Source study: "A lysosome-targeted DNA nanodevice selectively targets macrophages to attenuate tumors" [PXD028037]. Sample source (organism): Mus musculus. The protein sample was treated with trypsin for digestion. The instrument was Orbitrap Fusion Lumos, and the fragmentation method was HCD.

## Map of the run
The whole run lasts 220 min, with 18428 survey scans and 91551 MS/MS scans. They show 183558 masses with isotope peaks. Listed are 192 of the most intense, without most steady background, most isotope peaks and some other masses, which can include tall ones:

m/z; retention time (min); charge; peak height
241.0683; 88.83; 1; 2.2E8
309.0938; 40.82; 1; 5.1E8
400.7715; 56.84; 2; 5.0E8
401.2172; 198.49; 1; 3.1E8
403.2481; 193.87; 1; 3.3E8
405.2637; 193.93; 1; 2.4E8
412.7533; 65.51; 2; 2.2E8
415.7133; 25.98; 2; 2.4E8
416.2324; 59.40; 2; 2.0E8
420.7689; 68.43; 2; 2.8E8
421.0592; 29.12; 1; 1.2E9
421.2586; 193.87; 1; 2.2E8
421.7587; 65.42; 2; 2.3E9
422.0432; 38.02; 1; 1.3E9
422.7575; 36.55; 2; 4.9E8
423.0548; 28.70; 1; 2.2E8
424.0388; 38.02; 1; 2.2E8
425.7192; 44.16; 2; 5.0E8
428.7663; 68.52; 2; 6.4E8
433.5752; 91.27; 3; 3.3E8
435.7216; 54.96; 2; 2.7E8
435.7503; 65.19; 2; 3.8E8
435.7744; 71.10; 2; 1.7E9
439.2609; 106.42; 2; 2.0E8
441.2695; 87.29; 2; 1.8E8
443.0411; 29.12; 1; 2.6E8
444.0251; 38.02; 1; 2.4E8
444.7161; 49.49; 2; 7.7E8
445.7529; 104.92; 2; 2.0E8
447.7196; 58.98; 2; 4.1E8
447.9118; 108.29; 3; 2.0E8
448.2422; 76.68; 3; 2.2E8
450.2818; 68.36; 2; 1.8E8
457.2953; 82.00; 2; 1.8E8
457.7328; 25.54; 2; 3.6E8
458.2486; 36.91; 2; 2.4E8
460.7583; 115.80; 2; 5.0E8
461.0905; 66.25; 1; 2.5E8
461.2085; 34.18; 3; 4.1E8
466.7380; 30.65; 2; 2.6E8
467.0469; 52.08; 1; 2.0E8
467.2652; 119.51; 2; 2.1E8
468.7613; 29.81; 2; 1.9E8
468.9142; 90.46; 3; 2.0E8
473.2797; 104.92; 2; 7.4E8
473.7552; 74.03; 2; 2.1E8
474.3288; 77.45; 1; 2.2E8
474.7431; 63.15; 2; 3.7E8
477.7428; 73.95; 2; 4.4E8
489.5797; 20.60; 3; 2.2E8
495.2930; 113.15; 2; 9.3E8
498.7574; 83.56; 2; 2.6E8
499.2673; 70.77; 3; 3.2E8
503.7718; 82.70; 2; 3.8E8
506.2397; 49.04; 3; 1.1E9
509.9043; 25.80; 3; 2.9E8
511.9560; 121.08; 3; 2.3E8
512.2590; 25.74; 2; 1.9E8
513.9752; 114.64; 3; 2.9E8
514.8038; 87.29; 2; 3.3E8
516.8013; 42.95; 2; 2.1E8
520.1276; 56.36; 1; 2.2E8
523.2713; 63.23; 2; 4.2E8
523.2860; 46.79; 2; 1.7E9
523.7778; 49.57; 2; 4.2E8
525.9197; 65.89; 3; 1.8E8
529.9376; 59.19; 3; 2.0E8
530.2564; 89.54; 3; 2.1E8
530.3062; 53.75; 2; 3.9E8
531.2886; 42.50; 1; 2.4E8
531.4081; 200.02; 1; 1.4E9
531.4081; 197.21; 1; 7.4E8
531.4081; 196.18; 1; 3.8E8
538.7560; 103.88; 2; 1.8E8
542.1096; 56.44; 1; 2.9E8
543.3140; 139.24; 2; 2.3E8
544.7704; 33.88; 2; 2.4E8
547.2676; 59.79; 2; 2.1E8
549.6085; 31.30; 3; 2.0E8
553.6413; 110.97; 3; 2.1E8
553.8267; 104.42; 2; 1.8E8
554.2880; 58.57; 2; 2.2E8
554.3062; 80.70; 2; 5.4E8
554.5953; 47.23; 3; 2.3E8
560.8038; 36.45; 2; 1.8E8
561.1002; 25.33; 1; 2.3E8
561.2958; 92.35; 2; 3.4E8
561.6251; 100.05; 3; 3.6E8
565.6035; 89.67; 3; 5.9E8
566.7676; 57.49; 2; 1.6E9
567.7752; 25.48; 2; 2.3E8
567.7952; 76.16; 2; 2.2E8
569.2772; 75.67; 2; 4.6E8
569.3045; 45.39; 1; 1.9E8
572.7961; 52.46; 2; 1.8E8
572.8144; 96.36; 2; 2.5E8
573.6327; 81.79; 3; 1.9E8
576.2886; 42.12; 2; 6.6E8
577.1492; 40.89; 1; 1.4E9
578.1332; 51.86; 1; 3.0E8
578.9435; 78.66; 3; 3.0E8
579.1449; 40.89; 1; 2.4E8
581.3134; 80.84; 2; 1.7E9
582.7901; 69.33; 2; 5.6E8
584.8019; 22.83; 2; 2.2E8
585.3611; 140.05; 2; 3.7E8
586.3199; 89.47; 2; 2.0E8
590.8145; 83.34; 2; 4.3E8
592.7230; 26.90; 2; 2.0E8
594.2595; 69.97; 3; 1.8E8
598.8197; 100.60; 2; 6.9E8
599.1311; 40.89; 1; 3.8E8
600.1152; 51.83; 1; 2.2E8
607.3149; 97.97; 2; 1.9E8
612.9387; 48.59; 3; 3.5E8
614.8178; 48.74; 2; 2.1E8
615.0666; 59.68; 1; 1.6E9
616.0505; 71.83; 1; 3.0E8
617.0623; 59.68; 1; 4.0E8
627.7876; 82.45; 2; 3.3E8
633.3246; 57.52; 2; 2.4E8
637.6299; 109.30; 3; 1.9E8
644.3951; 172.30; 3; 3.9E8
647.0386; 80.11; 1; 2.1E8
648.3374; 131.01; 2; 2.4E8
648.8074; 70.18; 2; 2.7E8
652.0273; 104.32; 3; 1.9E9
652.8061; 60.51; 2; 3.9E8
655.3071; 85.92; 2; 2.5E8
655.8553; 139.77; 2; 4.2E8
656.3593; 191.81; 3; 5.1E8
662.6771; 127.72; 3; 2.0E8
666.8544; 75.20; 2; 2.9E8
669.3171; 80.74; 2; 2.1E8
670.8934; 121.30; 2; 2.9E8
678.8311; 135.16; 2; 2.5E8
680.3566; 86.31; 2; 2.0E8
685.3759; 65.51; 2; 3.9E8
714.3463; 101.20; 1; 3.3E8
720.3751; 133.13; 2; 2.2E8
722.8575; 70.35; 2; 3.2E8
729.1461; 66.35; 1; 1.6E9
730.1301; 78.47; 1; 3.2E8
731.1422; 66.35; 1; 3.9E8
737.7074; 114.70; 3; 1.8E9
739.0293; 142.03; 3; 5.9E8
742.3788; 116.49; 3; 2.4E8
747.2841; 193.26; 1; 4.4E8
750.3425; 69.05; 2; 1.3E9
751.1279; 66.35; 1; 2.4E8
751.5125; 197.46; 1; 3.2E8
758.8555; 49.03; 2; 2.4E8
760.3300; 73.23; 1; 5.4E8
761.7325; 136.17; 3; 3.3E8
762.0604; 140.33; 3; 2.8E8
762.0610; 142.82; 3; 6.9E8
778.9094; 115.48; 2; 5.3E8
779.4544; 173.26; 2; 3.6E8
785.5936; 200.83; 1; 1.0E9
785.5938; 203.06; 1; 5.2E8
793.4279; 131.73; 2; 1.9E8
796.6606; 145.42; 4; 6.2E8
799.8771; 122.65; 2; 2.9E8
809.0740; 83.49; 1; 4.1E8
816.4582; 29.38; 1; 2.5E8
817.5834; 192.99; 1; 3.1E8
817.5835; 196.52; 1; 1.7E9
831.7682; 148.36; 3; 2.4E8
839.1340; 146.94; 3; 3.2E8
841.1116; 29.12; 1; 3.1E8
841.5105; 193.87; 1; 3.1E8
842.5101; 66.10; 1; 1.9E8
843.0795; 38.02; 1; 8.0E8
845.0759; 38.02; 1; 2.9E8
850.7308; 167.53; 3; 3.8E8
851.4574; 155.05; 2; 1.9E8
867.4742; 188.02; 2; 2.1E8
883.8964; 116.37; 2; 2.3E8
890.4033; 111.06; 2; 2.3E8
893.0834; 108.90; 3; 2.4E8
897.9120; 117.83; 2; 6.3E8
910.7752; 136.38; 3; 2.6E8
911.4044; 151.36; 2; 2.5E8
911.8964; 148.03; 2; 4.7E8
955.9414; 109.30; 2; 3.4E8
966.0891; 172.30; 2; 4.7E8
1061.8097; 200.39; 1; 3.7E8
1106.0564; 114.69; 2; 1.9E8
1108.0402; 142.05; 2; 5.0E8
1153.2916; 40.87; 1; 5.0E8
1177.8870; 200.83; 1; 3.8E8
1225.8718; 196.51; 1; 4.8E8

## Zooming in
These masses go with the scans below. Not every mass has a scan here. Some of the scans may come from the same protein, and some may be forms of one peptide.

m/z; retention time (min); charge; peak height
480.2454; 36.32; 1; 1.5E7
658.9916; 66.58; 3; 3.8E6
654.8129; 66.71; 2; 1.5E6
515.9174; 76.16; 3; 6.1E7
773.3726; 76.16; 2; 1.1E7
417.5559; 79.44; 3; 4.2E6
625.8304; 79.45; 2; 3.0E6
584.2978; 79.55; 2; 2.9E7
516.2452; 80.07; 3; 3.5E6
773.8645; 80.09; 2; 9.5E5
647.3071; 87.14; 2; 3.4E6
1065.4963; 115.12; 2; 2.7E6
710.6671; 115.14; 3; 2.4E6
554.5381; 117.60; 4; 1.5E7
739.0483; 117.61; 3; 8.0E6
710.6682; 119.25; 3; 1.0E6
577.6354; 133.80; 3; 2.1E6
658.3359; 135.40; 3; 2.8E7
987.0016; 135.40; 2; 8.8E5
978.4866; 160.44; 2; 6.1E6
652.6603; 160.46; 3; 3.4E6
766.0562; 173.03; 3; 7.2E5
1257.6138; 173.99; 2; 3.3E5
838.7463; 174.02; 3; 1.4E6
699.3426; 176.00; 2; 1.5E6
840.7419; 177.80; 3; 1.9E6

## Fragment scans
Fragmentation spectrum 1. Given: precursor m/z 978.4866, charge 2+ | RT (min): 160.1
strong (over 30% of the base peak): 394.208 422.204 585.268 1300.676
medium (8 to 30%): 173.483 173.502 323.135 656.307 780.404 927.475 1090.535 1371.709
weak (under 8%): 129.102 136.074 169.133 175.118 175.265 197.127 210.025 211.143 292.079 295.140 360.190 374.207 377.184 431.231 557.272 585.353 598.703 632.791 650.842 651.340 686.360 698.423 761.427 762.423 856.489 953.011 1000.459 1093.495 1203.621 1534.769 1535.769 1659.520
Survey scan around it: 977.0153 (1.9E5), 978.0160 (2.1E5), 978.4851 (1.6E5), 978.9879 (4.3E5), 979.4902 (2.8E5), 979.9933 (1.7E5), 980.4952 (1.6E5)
ID: [Gln->pyro-Glu]-QNPVYAPLYFPEELHR (confident)
Peak annotations: y1 (175.118) | y6 (780.404) | y7 (927.475) | y8 (1090.535) | y9 (1203.621) | y10 (1300.676) | y10^2 (650.842) | y11 (1371.709) | y11^2 (686.360) | y12 (1534.769) | b3 (323.135) | b4 (422.204) | b5 (585.268) | b6 (656.307) | a3 (295.140) | a4 (394.208) | a5 (557.272) | int PV-CO (169.133) | int PV (197.127) | int PL (211.143) | int PLY (374.207) | int PVYA (431.231) | imm(Y) (136.074) | y10^2+i (651.340) | y12+i (1535.769)

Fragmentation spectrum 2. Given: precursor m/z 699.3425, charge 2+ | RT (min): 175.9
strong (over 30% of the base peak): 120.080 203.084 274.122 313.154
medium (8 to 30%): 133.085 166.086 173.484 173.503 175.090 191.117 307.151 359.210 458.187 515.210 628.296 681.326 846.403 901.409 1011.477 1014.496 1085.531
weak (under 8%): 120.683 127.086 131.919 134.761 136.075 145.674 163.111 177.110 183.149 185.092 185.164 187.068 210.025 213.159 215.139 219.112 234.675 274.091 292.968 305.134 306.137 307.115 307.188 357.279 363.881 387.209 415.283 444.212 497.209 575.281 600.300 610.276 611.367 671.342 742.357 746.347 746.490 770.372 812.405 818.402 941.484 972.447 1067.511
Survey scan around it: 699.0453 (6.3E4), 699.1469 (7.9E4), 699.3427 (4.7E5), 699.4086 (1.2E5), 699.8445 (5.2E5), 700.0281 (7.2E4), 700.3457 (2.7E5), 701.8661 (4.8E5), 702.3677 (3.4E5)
ID: AMALPSSGEGLAFF (confident)
Peak annotations: y1 (166.086) | y2 (313.154) | y10 (1011.477) | b2 (203.084) | b3 (274.122) | b4 (387.209) | b10 (901.409) | b11 (1014.496) | b12 (1085.531) | b12-H2O (1067.511) | a2 (175.090) | a4 (359.210) | int PS (185.092) | int AF-CO (191.117) | int AF (219.112) | int PSSGE (458.187) | int PSSGEG (515.210) | imm(F) (120.080)

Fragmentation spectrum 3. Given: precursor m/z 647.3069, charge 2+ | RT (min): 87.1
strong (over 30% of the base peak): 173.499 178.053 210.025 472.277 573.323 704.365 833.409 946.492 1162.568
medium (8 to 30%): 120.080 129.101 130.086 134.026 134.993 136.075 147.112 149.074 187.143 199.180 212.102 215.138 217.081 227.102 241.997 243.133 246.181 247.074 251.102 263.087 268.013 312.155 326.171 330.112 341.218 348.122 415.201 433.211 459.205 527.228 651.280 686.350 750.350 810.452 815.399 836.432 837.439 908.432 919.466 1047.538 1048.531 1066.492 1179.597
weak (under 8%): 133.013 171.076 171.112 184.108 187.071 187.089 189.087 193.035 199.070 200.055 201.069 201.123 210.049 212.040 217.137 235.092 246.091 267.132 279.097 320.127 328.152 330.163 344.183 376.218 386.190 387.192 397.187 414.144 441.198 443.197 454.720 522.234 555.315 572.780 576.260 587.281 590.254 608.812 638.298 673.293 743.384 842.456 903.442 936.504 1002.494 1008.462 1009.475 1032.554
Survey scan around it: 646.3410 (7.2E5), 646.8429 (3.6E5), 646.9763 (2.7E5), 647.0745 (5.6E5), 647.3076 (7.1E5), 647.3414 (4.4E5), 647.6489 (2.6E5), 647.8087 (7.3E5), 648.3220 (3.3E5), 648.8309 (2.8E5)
ID: MN[Deamidated]TLEMTPEVK (confident)
Peak annotations: y1 (147.112) | y2 (246.181) | y4 (472.277) | y5 (573.323) | y6 (704.365) | y7 (833.409) | y8 (946.492) | y9 (1047.538) | y10 (1162.568) | b2 (247.074) | b3 (348.122) | b5 (590.254) | y1-H2O (129.101) | y1-NH3 (130.086) | y5-H2O (555.315) | y6-H2O (686.350) | y7-H2O (815.399) | y10-H2O^2 (572.780) | b3-H2O (330.112) | b4-H2O (443.197) | a3 (320.127) | p-H2O^2 (638.298) | int N[Deamidated]TL-H2O (312.155) | int PEV (326.171) | int TPE (328.152) | int N[Deamidated]TL (330.163) | int TLE (344.183) | int N[Deamidated]TLE (459.205)

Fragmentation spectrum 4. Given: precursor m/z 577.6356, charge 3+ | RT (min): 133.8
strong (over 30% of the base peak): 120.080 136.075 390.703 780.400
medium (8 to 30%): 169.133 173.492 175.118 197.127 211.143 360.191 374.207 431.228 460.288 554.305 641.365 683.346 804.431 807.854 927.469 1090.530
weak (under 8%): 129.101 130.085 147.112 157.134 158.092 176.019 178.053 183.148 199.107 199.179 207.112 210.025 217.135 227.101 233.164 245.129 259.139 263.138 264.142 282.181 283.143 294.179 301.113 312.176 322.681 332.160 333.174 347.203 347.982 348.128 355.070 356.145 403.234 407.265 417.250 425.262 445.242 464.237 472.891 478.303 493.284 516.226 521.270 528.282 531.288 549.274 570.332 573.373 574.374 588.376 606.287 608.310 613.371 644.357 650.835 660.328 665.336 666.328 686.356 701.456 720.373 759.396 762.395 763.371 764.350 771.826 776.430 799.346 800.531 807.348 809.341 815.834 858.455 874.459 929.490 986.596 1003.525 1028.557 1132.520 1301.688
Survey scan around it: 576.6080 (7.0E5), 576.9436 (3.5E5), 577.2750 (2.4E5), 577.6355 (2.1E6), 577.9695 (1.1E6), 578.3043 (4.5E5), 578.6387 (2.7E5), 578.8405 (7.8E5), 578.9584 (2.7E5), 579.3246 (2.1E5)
Against scan 1, the neutral mass is about 225.07 Da lighter. Recurring here: scan 1's y1, y6, y7, y8, y10^2 and y11^2. Shifted by that mass: that scan's b4 to 197.127 (b2 here), b5 to 360.191 (b3 here), b6 to 431.228 (b4 here).
ID: PVYAPLYFPEELHR (confident)
Peak annotations: y1 (175.118) | y2 (312.176) | y3 (425.262) | y4 (554.305) | y5 (683.346) | y6 (780.400) | y6^2 (390.703) | y7 (927.469) | y7^2 (464.237) | y8 (1090.530) | y10^2 (650.835) | y11^2 (686.356) | b2 (197.127) | b3 (360.191) | b4 (431.228) | b5 (528.282) | b6 (641.365) | b7 (804.431) | y1-NH3 (158.092) | y5-H2O (665.336) | y5-H2O^2 (333.174) | y6-H2O (762.395) | y6-NH3 (763.371) | a2 (169.133) | a4 (403.234) | a6 (613.371) | a7 (776.430) | int PL-CO (183.148) | int PE-CO (199.107) | int PL (211.143) | int FP-CO (217.135) | int PE (227.101) | int FP (245.129) | int VY (263.138) | int APL (282.181) | int YAP (332.160) | int PEE (356.145) | int PLY (374.207) | int YAPL (445.242) | int PEELH (606.287) | imm(F) (120.080) | imm(Y) (136.075)

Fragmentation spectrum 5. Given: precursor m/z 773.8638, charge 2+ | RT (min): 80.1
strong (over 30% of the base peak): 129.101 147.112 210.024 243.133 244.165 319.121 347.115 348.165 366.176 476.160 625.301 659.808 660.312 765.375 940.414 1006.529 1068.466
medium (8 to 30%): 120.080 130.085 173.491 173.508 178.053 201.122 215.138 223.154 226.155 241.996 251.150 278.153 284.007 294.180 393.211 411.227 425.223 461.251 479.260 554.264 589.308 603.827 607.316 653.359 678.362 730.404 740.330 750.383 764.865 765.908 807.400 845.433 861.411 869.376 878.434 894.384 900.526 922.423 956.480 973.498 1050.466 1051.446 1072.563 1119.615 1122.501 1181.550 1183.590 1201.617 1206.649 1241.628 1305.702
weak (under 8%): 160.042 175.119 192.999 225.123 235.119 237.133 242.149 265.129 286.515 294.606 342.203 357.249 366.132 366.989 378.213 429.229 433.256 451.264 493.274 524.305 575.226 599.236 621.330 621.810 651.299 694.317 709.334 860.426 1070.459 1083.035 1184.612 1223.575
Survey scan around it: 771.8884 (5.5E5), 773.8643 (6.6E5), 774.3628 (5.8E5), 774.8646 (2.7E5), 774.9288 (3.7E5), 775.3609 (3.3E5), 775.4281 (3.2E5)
ID: EVHIQAEN[Deamidated]AEFMK (confident)
Peak annotations: y1 (147.112) | y2 (278.153) | y3 (425.223) | y4 (554.264) | y5 (625.301) | y6 (740.330) | y7 (869.376) | y8 (940.414) | y9 (1068.466) | y10 (1181.550) | y11^2 (659.808) | y12^2 (709.334) | b3 (366.176) | b4 (479.260) | b5 (607.316) | b6 (678.362) | b7 (807.400) | b8 (922.423) | b10 (1122.501) | y1-H2O (129.101) | y1-NH3 (130.085) | y9-H2O (1050.466) | y9-NH3 (1051.446) | y11-NH3^2 (651.299) | b3-H2O (348.165) | b4-H2O (461.251) | b5-H2O (589.308) | a2 (201.122) | a4 (451.264) | p-H2O^2 (764.865) | imm(F) (120.080) | y11^2+i (660.312)

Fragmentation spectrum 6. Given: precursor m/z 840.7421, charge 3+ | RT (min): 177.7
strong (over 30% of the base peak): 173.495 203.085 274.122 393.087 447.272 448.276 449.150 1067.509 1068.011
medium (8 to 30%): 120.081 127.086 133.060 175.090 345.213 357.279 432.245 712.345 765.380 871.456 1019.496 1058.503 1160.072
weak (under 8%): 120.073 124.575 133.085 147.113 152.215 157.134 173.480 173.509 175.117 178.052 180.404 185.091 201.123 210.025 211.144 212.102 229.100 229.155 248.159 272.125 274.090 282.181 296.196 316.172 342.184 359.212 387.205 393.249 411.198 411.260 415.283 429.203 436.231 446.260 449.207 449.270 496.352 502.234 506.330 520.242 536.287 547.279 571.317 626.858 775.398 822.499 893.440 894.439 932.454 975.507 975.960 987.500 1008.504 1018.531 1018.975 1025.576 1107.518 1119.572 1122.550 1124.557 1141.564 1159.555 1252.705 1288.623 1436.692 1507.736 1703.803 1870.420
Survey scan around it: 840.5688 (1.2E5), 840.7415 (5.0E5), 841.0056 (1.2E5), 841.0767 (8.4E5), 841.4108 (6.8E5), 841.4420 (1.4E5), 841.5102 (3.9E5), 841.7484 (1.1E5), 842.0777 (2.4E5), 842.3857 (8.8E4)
Relative to scan 2, the neutral mass is about 1122.53 Da heavier. The peaks in common include that scan's b2, b3 and b4.
ID: AMALPSSGEGLAFFTFPNIDSPTK + a sodium ion in place of a proton (+21.982 Da) (site open) (probable)
Peak annotations: y1 (147.113) | y2 (248.159) | y3 (345.213) | y4 (432.245) | y5 (547.279) | y8 (871.456) | y8^2 (436.231) | y9 (1018.531) | y10 (1119.572) | y19^2 (1018.975) | y20^2 (1067.509) | y22^2 (1159.555) | b2 (203.085) | b3 (274.122) | b4 (387.205) | b12 (1107.518) | y16-H2O^2 (894.439) | y20-H2O^2 (1058.503) | a2 (175.090) | a4 (359.212) | int PSS (272.125) | int ALP (282.181) | int MAL (316.172) | imm(F) (120.081) | y20^2+i (1068.011)

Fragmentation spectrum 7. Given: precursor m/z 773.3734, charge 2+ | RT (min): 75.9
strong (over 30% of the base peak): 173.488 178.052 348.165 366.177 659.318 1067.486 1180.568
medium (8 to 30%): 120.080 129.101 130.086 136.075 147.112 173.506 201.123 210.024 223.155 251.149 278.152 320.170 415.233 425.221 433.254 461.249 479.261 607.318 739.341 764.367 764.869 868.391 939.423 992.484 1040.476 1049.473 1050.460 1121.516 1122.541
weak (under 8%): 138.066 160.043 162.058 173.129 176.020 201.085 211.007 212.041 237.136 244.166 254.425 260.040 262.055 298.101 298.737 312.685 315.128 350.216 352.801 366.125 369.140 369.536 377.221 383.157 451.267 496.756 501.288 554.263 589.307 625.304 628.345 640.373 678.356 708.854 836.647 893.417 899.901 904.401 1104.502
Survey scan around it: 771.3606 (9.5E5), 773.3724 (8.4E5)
Compared with scan 5, this peptide measures about 0.98 Da lighter. Shared peaks include scan 5's b4, b5, b6, y1, y2, y3, y4 and y5. Shifted by that mass: that scan's b10 to 1121.516, y6 to 739.341, y7 to 868.391, y8 to 939.423, y9 to 1067.486.
ID: EVHIQAENAEFMK (confident)
Peak annotations: y1 (147.112) | y2 (278.152) | y3 (425.221) | y4 (554.263) | y5 (625.304) | y6 (739.341) | y7 (868.391) | y8 (939.423) | y9 (1067.486) | y10 (1180.568) | y11^2 (659.318) | y12^2 (708.854) | b3 (366.177) | b4 (479.261) | b5 (607.318) | b6 (678.356) | b9 (992.484) | b10 (1121.516) | y1-H2O (129.101) | y1-NH3 (130.086) | y9-H2O (1049.473) | y9-NH3 (1050.460) | b3-H2O (348.165) | b4-H2O (461.249) | b5-H2O (589.307) | b8-NH3 (904.401) | b10-NH3 (1104.502) | a2 (201.123) | a4 (451.267) | p-H2O^2 (764.367) | p-NH3^2 (764.869) | int AE (201.085) | int HI-CO (223.155) | int VH (237.136) | int HI (251.149) | int AEN (315.128) | int VHI (350.216) | imm(F) (120.080)

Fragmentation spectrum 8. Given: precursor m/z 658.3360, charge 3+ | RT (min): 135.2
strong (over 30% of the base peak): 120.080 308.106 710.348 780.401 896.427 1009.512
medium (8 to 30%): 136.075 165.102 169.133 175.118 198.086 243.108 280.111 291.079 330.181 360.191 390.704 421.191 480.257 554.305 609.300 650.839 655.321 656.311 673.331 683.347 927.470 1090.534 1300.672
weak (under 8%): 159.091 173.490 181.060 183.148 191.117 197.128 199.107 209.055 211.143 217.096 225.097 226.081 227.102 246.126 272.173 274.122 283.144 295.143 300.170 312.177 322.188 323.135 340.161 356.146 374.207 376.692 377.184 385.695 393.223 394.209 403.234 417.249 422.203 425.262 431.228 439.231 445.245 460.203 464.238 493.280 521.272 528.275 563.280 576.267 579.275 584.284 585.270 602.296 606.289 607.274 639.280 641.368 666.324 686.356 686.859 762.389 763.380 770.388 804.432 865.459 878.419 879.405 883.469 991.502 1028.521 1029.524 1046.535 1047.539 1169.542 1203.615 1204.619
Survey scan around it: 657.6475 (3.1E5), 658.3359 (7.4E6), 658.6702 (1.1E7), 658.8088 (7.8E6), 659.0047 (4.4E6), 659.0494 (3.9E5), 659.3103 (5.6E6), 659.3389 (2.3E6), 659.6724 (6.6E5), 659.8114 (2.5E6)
Against scan 1, this peptide measures about 17.03 Da heavier. The peaks in common include that scan's y1, y6, y7, y8, y9, y10, y10^2 and y11^2. Shifted by that mass: that scan's b3 to 340.161, b4 to 439.231, b5 to 602.296, b6 to 673.331.
ID: QNPVYAPLYFPEELHR (confident)
Peak annotations: y1 (175.118) | y2 (312.177) | y3 (425.262) | y4 (554.305) | y5 (683.347) | y6 (780.401) | y6^2 (390.704) | y7 (927.470) | y7^2 (464.238) | y8 (1090.534) | y9 (1203.615) | y10 (1300.672) | y10^2 (650.839) | y11^2 (686.356) | b2 (243.108) | b3 (340.161) | b4 (439.231) | b5 (602.296) | b6 (673.331) | b7 (770.388) | b8 (883.469) | b9 (1046.535) | y5-NH3 (666.324) | y6-H2O (762.389) | y6-NH3 (763.380) | b2-H2O (225.097) | b2-NH3 (226.081) | b3-NH3 (323.135) | b4-NH3 (422.203) | b5-H2O (584.284) | b5-NH3 (585.270) | b6-H2O (655.321) | b8-H2O (865.459) | b9-H2O (1028.521) | int PEE (356.146) | int PVY (360.191) | int PLY (374.207) | int PVYA (431.228) | int YAPL (445.245) | int PEELH (606.289) | int PVYAPL (641.368) | imm(F) (120.080) | imm(Y) (136.075) | y11^2+i (686.859) | b9-H2O+i (1029.524) | b9+i (1047.539) | y9+i (1204.619)
Looks chimeric with: FC[Carbamidomethyl]IWTESAFR, 2+, precursor 658.81. Ions: b2 (308.106) | y2 (322.188) | y3 (393.223) | b3 (421.191) | y4 (480.257) | b4 (607.274) | y5 (609.300) | y6 (710.348) | y7 (896.427) | y8 (1009.512) | y9 (1169.542)

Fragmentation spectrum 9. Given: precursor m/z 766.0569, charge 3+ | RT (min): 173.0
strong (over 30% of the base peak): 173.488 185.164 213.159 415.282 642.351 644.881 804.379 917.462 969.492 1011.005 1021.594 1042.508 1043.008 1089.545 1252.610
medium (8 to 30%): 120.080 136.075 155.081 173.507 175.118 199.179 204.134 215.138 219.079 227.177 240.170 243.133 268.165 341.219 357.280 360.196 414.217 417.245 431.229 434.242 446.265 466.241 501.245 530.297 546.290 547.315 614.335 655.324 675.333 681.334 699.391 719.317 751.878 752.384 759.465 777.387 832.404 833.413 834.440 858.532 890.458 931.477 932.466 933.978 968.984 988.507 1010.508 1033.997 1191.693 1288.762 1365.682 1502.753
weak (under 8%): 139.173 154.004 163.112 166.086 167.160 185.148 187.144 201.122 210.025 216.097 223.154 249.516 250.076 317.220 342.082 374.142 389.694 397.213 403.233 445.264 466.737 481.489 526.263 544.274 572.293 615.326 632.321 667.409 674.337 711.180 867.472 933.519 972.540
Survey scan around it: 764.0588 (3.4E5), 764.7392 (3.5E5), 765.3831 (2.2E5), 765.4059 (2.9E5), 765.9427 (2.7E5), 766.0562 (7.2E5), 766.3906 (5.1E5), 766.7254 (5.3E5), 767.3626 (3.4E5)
ID: LVM[Oxidation]ASLYHIYTALEEEIER (confident)
Peak annotations: y1 (175.118) | y3 (417.245) | y4 (546.290) | y5 (675.333) | y6 (804.379) | y7 (917.462) | y8 (988.507) | y9 (1089.545) | y10 (1252.610) | y11 (1365.682) | y12 (1502.753) | y12^2 (751.878) | y13^2 (833.413) | y16^2 (968.984) | y17^2 (1042.508) | b2 (213.159) | b3 (360.196) | b4 (431.229) | b8 (931.477) | b8^2 (466.241) | y11-H2O^2 (674.337) | y17-CH4SO^2 (1010.508) | y17-NH3^2 (1033.997) | b8-CH4SO (867.472) | a2 (185.164) | int LYH (414.217) | int SLYH (501.245) | imm(Y) (136.075) | y12^2+i (752.384) | y16^2+i (969.492) | y17-CH4SO^2+i (1011.005) | y17^2+i (1043.008)
Looks chimeric with: EIPGIYVLSLEIGK, 2+, precursor 765.94. Ions: y2 (204.134) | b2 (243.133) | y3 (317.220) | y4 (446.265) | y7 (759.465) | y8 (858.532) | b9 (972.540) | y9 (1021.594) | y12 (1288.762)

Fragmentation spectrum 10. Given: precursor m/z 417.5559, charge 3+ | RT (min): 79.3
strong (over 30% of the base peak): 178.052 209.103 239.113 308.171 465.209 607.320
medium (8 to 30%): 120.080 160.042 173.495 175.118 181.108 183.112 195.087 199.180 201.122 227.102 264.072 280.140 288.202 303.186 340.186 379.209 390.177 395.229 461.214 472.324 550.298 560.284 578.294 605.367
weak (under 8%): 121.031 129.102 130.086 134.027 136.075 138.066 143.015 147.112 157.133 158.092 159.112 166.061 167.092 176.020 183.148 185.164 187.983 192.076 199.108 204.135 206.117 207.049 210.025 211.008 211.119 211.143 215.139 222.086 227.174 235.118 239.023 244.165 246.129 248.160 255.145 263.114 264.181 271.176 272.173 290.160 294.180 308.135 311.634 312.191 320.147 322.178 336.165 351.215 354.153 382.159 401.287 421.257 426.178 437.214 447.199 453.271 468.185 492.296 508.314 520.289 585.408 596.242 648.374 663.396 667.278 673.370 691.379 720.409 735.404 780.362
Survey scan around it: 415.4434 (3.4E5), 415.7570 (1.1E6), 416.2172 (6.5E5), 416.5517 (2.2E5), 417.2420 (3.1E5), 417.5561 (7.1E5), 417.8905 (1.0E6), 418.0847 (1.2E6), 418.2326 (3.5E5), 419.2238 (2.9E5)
ID: THPELLVAHAY (confident)
Peak annotations: y3 (390.177) | y4 (461.214) | y5 (560.284) | y6 (673.370) | b2 (239.113) | b3 (336.165) | b4 (465.209) | b5 (578.294) | b6 (691.379) | b4-H2O (447.199) | a2 (211.119) | a3 (308.171) | a4 (437.214) | a5 (550.298) | int AHA (280.140) | int PEL-H2O (322.178) | int PEL (340.186) | int VAHA (379.209) | int LVAH (421.257) | int PELL (453.271) | imm(Y) (136.075)

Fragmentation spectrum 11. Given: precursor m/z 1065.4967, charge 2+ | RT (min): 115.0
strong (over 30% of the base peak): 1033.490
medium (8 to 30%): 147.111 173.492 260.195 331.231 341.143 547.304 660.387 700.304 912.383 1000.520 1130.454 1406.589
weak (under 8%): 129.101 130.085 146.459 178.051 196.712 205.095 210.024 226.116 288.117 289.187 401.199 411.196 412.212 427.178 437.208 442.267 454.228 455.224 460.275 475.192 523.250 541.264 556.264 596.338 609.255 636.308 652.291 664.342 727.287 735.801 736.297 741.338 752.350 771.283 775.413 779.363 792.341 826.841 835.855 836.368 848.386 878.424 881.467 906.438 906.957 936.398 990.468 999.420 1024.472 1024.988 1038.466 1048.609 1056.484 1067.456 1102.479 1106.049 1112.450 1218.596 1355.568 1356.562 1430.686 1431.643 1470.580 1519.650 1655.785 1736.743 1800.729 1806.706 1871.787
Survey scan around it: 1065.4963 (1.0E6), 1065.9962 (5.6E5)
ID: [Acetyl]-M[Oxidation]ERPQPDSMPQDLSEALK (confident)
Peak annotations: y1 (147.111) | y2 (260.195) | y3 (331.231) | y4 (460.275) | y5 (547.304) | y6 (660.387) | y7 (775.413) | y9 (1000.520) | y11 (1218.596) | y13 (1430.686) | y15 (1655.785) | y16^2 (906.438) | b3 (475.192) | b5 (700.304) | b7 (912.383) | b8 (999.420) | b9 (1130.454) | b11 (1355.568) | b12 (1470.580) | b12^2 (735.801) | b13^2 (792.341) | b14^2 (835.855) | y1-H2O (129.101) | y1-NH3 (130.085) | y4-H2O (442.267) | b3-CH4SO (411.196) | b5-CH4SO (636.308) | b7-CH4SO (848.386) | b9-H2O (1112.450) | b12-CH4SO (1406.589) | b12-NH3^2 (727.287) | b14-H2O^2 (826.841) | p-CH4SO^2 (1033.490) | p-H2O^2 (1056.484) | int SEA (288.117) | int QPD (341.143) | int LSEA (401.199) | int PQDL (454.228) | b12^2+i (736.297) | b11+i (1356.562)

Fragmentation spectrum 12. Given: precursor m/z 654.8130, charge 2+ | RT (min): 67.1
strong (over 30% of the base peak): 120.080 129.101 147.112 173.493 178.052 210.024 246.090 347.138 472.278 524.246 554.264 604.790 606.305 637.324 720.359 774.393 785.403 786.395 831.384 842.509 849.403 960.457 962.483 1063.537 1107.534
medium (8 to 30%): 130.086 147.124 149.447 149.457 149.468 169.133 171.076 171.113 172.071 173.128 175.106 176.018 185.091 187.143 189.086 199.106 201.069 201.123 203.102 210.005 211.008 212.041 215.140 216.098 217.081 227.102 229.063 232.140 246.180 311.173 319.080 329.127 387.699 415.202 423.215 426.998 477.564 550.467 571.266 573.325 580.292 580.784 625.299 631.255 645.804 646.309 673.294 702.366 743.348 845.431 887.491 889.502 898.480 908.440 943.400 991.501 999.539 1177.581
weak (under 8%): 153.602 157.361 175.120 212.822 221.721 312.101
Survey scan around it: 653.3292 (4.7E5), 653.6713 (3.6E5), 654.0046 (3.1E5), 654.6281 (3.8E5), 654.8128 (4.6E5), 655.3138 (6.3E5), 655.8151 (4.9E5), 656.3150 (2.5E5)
Relative to scan 3, this peptide measures about 15.01 Da heavier. Shared peaks include scan 3's y1, y2, y4 and y5. Moved by the same mass: scan 3's y10 to 1177.581.
ID: MNTLEM[Oxidation]TPEVK (confident)
Peak annotations: y1 (147.112) | y2 (246.180) | y4 (472.278) | y5 (573.325) | y6 (720.359) | y7 (849.403) | y8 (962.483) | y9 (1063.537) | y10 (1177.581) | b2 (246.090) | b3 (347.138) | y1-H2O (129.101) | y1-NH3 (130.086) | y7-CH4SO (785.403) | y7-H2O (831.384) | y9-CH4SO (999.539) | y10-H2O^2 (580.292) | y10-NH3^2 (580.784) | b2-NH3 (229.063) | b3-H2O (329.127) | b5-H2O (571.266) | p-H2O^2 (645.804) | p-NH3^2 (646.309)
Looks chimeric with: TTFDAHIYEGR, 2+, precursor 655.31. Ions: y1 (175.120) | b2 (203.102) | y2 (232.140) | y4 (524.246) | b6 (673.294) | y6 (774.393) | y7 (845.431) | y8 (960.457)

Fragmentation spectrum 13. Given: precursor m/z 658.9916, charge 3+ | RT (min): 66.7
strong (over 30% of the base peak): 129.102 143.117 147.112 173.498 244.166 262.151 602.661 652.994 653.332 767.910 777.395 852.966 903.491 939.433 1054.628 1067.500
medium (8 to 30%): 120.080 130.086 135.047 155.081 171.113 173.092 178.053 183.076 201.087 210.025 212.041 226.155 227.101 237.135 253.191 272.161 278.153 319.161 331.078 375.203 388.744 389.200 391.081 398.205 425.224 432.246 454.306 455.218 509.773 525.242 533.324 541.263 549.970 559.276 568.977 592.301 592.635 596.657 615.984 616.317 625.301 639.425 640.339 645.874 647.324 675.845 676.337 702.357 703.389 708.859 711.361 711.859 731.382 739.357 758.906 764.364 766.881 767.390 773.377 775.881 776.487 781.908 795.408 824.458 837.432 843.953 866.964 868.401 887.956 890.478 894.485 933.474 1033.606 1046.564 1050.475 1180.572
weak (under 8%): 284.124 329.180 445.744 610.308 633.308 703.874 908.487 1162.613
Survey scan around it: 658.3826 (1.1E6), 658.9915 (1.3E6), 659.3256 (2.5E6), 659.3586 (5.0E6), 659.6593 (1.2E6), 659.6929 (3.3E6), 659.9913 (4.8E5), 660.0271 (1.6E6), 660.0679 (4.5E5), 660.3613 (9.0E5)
Compared with scan 7, this peptide measures about 429.22 Da heavier. Recurring here: scan 7's y3, y5, y6, y7, y8, y9, y10 and y12^2. Shifted by that mass: scan 7's b3 to 795.408 (b7 here), b4 to 908.487 (b8 here).
ID: EATKEVHIQAENAEFMK (confident)
Peak annotations: y1 (147.112) | y2 (278.153) | y3 (425.224) | y5 (625.301) | y6 (739.357) | y7 (868.401) | y8 (939.433) | y9 (1067.500) | y10 (1180.572) | y12^2 (708.859) | y13^2 (773.377) | y14^2 (837.432) | y15^2 (887.956) | y15^3 (592.301) | y16^3 (615.984) | b2 (201.087) | b5 (559.276) | b7 (795.408) | b7^2 (398.205) | b8 (908.487) | b12^2 (675.845) | b13^2 (711.361) | b14^2 (775.881) | y1-H2O (129.102) | y1-NH3 (130.086) | y9-NH3 (1050.475) | y9-H2O^2 (525.242) | y13-H2O^2 (764.364) | b2-H2O (183.076) | b3-H2O (284.124) | b5-H2O (541.263) | b6-H2O (640.339) | b7-H2O (777.395) | b7-H2O^2 (389.200) | b8-H2O (890.478) | b8-H2O^2 (445.744) | b9-H2O^2 (509.773) | b11-NH3^2 (610.308) | b13-H2O^2 (702.357) | b14-H2O^2 (766.881) | a2 (173.092) | p-H2O^3 (652.994) | p-NH3^3 (653.332) | imm(F) (120.080) | y15^3+i (592.635) | y16^3+i (616.317) | b13^2+i (711.859)
Looks chimeric with: GITGIEDKEAWHGKPLPK, 3+, precursor 659.36. Ions: b2 (171.113) | y2 (244.166) | b3 (272.161) | y4 (454.306) | y6 (639.425) | y7 (776.487) | y9 (1033.606)

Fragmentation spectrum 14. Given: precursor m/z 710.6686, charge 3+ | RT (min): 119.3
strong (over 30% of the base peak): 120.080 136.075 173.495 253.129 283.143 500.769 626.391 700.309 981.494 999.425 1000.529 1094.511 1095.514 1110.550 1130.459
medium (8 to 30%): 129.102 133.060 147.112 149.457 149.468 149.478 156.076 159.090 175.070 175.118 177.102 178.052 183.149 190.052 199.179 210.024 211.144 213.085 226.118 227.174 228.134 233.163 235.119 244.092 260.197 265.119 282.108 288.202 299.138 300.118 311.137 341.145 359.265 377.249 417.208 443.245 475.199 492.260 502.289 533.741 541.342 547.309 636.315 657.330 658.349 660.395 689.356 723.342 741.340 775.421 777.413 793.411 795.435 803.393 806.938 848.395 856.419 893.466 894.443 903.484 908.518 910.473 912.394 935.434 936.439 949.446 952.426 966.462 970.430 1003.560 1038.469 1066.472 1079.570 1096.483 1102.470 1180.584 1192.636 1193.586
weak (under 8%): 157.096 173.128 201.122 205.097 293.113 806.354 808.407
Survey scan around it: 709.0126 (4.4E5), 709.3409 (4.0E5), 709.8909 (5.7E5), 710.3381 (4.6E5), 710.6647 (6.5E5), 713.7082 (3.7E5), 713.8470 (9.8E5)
The same neutral mass as scan 11, in a different charge state, but 4 min later. Recurring here: scan 11's b8, b9, y1, y2, y5, y6, y7 and y9.
ID: [Acetyl]-M[Oxidation]ERPQPDSMPQDLSEALK (confident)
Peak annotations: y1 (147.112) | y2 (260.197) | y5 (547.309) | y6 (660.395) | y7 (775.421) | y8 (903.484) | y9 (1000.529) | y9^2 (500.769) | b1 (190.052) | b3 (475.199) | b5 (700.309) | b7 (912.394) | b8 (999.425) | b9 (1130.459) | y1-H2O (129.102) | y4-NH3 (443.245) | y9-NH3^2 (492.260) | b5-CH4SO (636.315) | b7-CH4SO (848.395) | a9 (1102.470) | int PDS-H2O (282.108) | int PDS (300.118) | int QPD (341.145)

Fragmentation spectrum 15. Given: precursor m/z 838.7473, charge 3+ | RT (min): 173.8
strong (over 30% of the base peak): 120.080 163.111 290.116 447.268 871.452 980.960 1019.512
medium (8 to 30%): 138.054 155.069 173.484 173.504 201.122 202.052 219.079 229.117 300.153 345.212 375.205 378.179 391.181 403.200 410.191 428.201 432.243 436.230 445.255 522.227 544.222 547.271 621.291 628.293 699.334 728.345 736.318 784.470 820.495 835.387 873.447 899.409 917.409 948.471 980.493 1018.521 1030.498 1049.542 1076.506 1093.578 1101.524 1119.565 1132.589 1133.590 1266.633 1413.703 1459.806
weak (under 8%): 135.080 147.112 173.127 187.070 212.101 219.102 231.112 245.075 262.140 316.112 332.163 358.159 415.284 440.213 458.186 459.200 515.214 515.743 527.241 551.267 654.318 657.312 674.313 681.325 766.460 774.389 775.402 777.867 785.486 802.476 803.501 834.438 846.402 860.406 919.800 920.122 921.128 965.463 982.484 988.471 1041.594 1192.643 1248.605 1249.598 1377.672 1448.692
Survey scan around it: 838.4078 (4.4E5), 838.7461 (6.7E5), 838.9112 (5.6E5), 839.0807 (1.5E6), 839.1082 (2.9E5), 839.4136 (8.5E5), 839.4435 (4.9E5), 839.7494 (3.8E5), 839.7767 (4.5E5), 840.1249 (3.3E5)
Compared with scan 6, this peptide measures about 5.98 Da lighter. Shared peaks include that scan's y1, y3, y4, y5, y8, y8^2, y9 and y10. Shifted by that mass: that scan's b12 to 1101.524.
ID: AM[Oxidation]ALPSSGEGLAFFTFPNIDSPTK (confident)
Peak annotations: y1 (147.112) | y3 (345.212) | y4 (432.243) | y5 (547.271) | y7 (774.389) | y8 (871.452) | y8^2 (436.230) | y9 (1018.521) | y10 (1119.565) | y11 (1266.633) | y12 (1413.703) | b2 (219.079) | b3 (290.116) | b4 (403.200) | b7 (674.313) | b10 (917.409) | b11 (1030.498) | b12 (1101.524) | b13 (1248.605) | y11-NH3 (1249.598) | a4 (375.205) | int M[Oxidation]AL (332.163) | int PNID (440.213) | int PSSGE (458.186) | int PNIDS (527.241) | imm(F) (120.080)
Looks chimeric with: DLADELALVDVMEDK, 2+, precursor 838.41. Ions: b2 (229.117) | y2 (262.140) | b3 (300.153) | y3 (391.181) | b5 (544.222) | y5 (621.291) | b6 (657.312) | b7 (728.345) | y6 (736.318) | y7 (835.387) | y8 (948.471) | y9 (1019.512) | y10 (1132.589)

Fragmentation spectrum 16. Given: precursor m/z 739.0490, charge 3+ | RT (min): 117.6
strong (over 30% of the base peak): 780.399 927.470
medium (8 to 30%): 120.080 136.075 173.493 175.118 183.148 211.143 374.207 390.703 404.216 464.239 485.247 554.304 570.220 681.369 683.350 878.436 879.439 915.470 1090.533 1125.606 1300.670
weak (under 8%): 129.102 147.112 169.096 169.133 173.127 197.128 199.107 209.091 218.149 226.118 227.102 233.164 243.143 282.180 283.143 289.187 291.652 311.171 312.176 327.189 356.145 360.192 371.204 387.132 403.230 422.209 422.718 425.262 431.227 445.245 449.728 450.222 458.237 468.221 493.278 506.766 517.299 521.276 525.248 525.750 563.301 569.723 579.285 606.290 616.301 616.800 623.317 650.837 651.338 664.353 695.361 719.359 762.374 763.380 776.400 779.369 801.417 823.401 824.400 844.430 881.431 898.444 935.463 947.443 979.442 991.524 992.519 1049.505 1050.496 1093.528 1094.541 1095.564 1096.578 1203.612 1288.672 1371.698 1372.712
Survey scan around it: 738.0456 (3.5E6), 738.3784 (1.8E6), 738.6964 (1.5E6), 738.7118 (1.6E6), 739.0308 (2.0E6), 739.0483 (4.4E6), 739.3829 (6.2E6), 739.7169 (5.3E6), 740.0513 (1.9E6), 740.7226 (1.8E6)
Relative to scan 8, the neutral mass is about 242.14 Da heavier. The peaks in common include that scan's y6, y6^2, y7, y7^2, y8, y9, y10 and y10^2. Shifted by that mass: scan 8's b2 to 485.247 (b4 here), b4 to 681.369 (b6 here), b5 to 844.430 (b7 here), b6 to 915.470 (b8 here), b8 to 1125.606 (b10 here).
ID: NKQNPVYAPLYFPEELHR (confident)
Peak annotations: y1 (175.118) | y2 (312.176) | y3 (425.262) | y4 (554.304) | y5 (683.350) | y6 (780.399) | y6^2 (390.703) | y7 (927.470) | y7^2 (464.239) | y8 (1090.533) | y9 (1203.612) | y10 (1300.670) | y10^2 (650.837) | y11 (1371.698) | b2 (243.143) | b3 (371.204) | b4 (485.247) | b5^2 (291.652) | b6 (681.369) | b7 (844.430) | b7^2 (422.718) | b8 (915.470) | b8^2 (458.237) | b9^2 (506.766) | b10 (1125.606) | b10^2 (563.301) | b11 (1288.672) | y6-NH3 (763.380) | b2-NH3 (226.118) | b4-NH3 (468.221) | b5-NH3^2 (283.143) | b8-NH3 (898.444) | b8-NH3^2 (449.728) | int AP (169.096) | int PV-CO (169.133) | int PL-CO (183.148) | int PV (197.128) | int PE-CO (199.107) | int PE-H2O (209.091) | int PL (211.143) | int PE (227.102) | int APL (282.180) | int NPV (311.171) | int PEE (356.145) | int PVY (360.192) | int PLY (374.207) | int PVYA (431.227) | int YAPL (445.245) | int PLYF (521.276) | int PEELH (606.290) | imm(F) (120.080) | imm(Y) (136.075) | y10^2+i (651.338) | y11+i (1372.712)

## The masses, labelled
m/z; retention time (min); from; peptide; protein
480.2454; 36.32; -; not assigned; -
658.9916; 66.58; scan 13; EATKEVHIQAENAEFMK; Hmox1
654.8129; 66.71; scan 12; MNTLEM[Oxidation]TPEVK; Hmox1
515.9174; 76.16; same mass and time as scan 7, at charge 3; EVHIQAENAEFMK; Hmox1
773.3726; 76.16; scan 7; EVHIQAENAEFMK; Hmox1
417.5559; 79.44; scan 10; THPELLVAHAY; Hmox1
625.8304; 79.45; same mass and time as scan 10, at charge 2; THPELLVAHAY; Hmox1
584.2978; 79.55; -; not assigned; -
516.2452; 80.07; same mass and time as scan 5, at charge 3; EVHIQAEN[Deamidated]AEFMK; Hmox1
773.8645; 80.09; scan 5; EVHIQAEN[Deamidated]AEFMK; Hmox1
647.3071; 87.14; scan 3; MN[Deamidated]TLEMTPEVK; Hmox1
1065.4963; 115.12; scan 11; [Acetyl]-M[Oxidation]ERPQPDSMPQDLSEALK; Hmox1
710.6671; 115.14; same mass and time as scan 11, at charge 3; [Acetyl]-M[Oxidation]ERPQPDSMPQDLSEALK; Hmox1
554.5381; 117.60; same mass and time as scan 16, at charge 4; NKQNPVYAPLYFPEELHR; Hmox1
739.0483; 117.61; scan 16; NKQNPVYAPLYFPEELHR; Hmox1
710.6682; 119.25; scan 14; [Acetyl]-M[Oxidation]ERPQPDSMPQDLSEALK; Hmox1
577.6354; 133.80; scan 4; PVYAPLYFPEELHR; Hmox1
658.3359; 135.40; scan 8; QNPVYAPLYFPEELHR; Hmox1
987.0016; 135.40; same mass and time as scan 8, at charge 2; QNPVYAPLYFPEELHR; Hmox1
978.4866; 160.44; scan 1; [Gln->pyro-Glu]-QNPVYAPLYFPEELHR; Hmox1
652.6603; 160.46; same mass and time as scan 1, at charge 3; [Gln->pyro-Glu]-QNPVYAPLYFPEELHR; Hmox1
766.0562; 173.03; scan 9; LVM[Oxidation]ASLYHIYTALEEEIER; Hmox1
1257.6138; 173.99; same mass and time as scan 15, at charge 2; AM[Oxidation]ALPSSGEGLAFFTFPNIDSPTK; Hmox1
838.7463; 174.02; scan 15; AM[Oxidation]ALPSSGEGLAFFTFPNIDSPTK; Hmox1
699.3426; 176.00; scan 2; AMALPSSGEGLAFF; Hmox1
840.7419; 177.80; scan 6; AMALPSSGEGLAFFTFPNIDSPTK + a sodium ion in place of a proton (+21.982 Da) (site open); Hmox1

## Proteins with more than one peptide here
- Scans 1, 2, 3, 4, 5, 6, 7, 8, 9, 10, 11, 12, 13, 14, 15 and 16: 11 peptides of Heme oxygenase 1 (Hmox1, P14901). These scans cover residues 1-35, 49-85, 124-134, 154-177 and 186-196 of its 289 residues.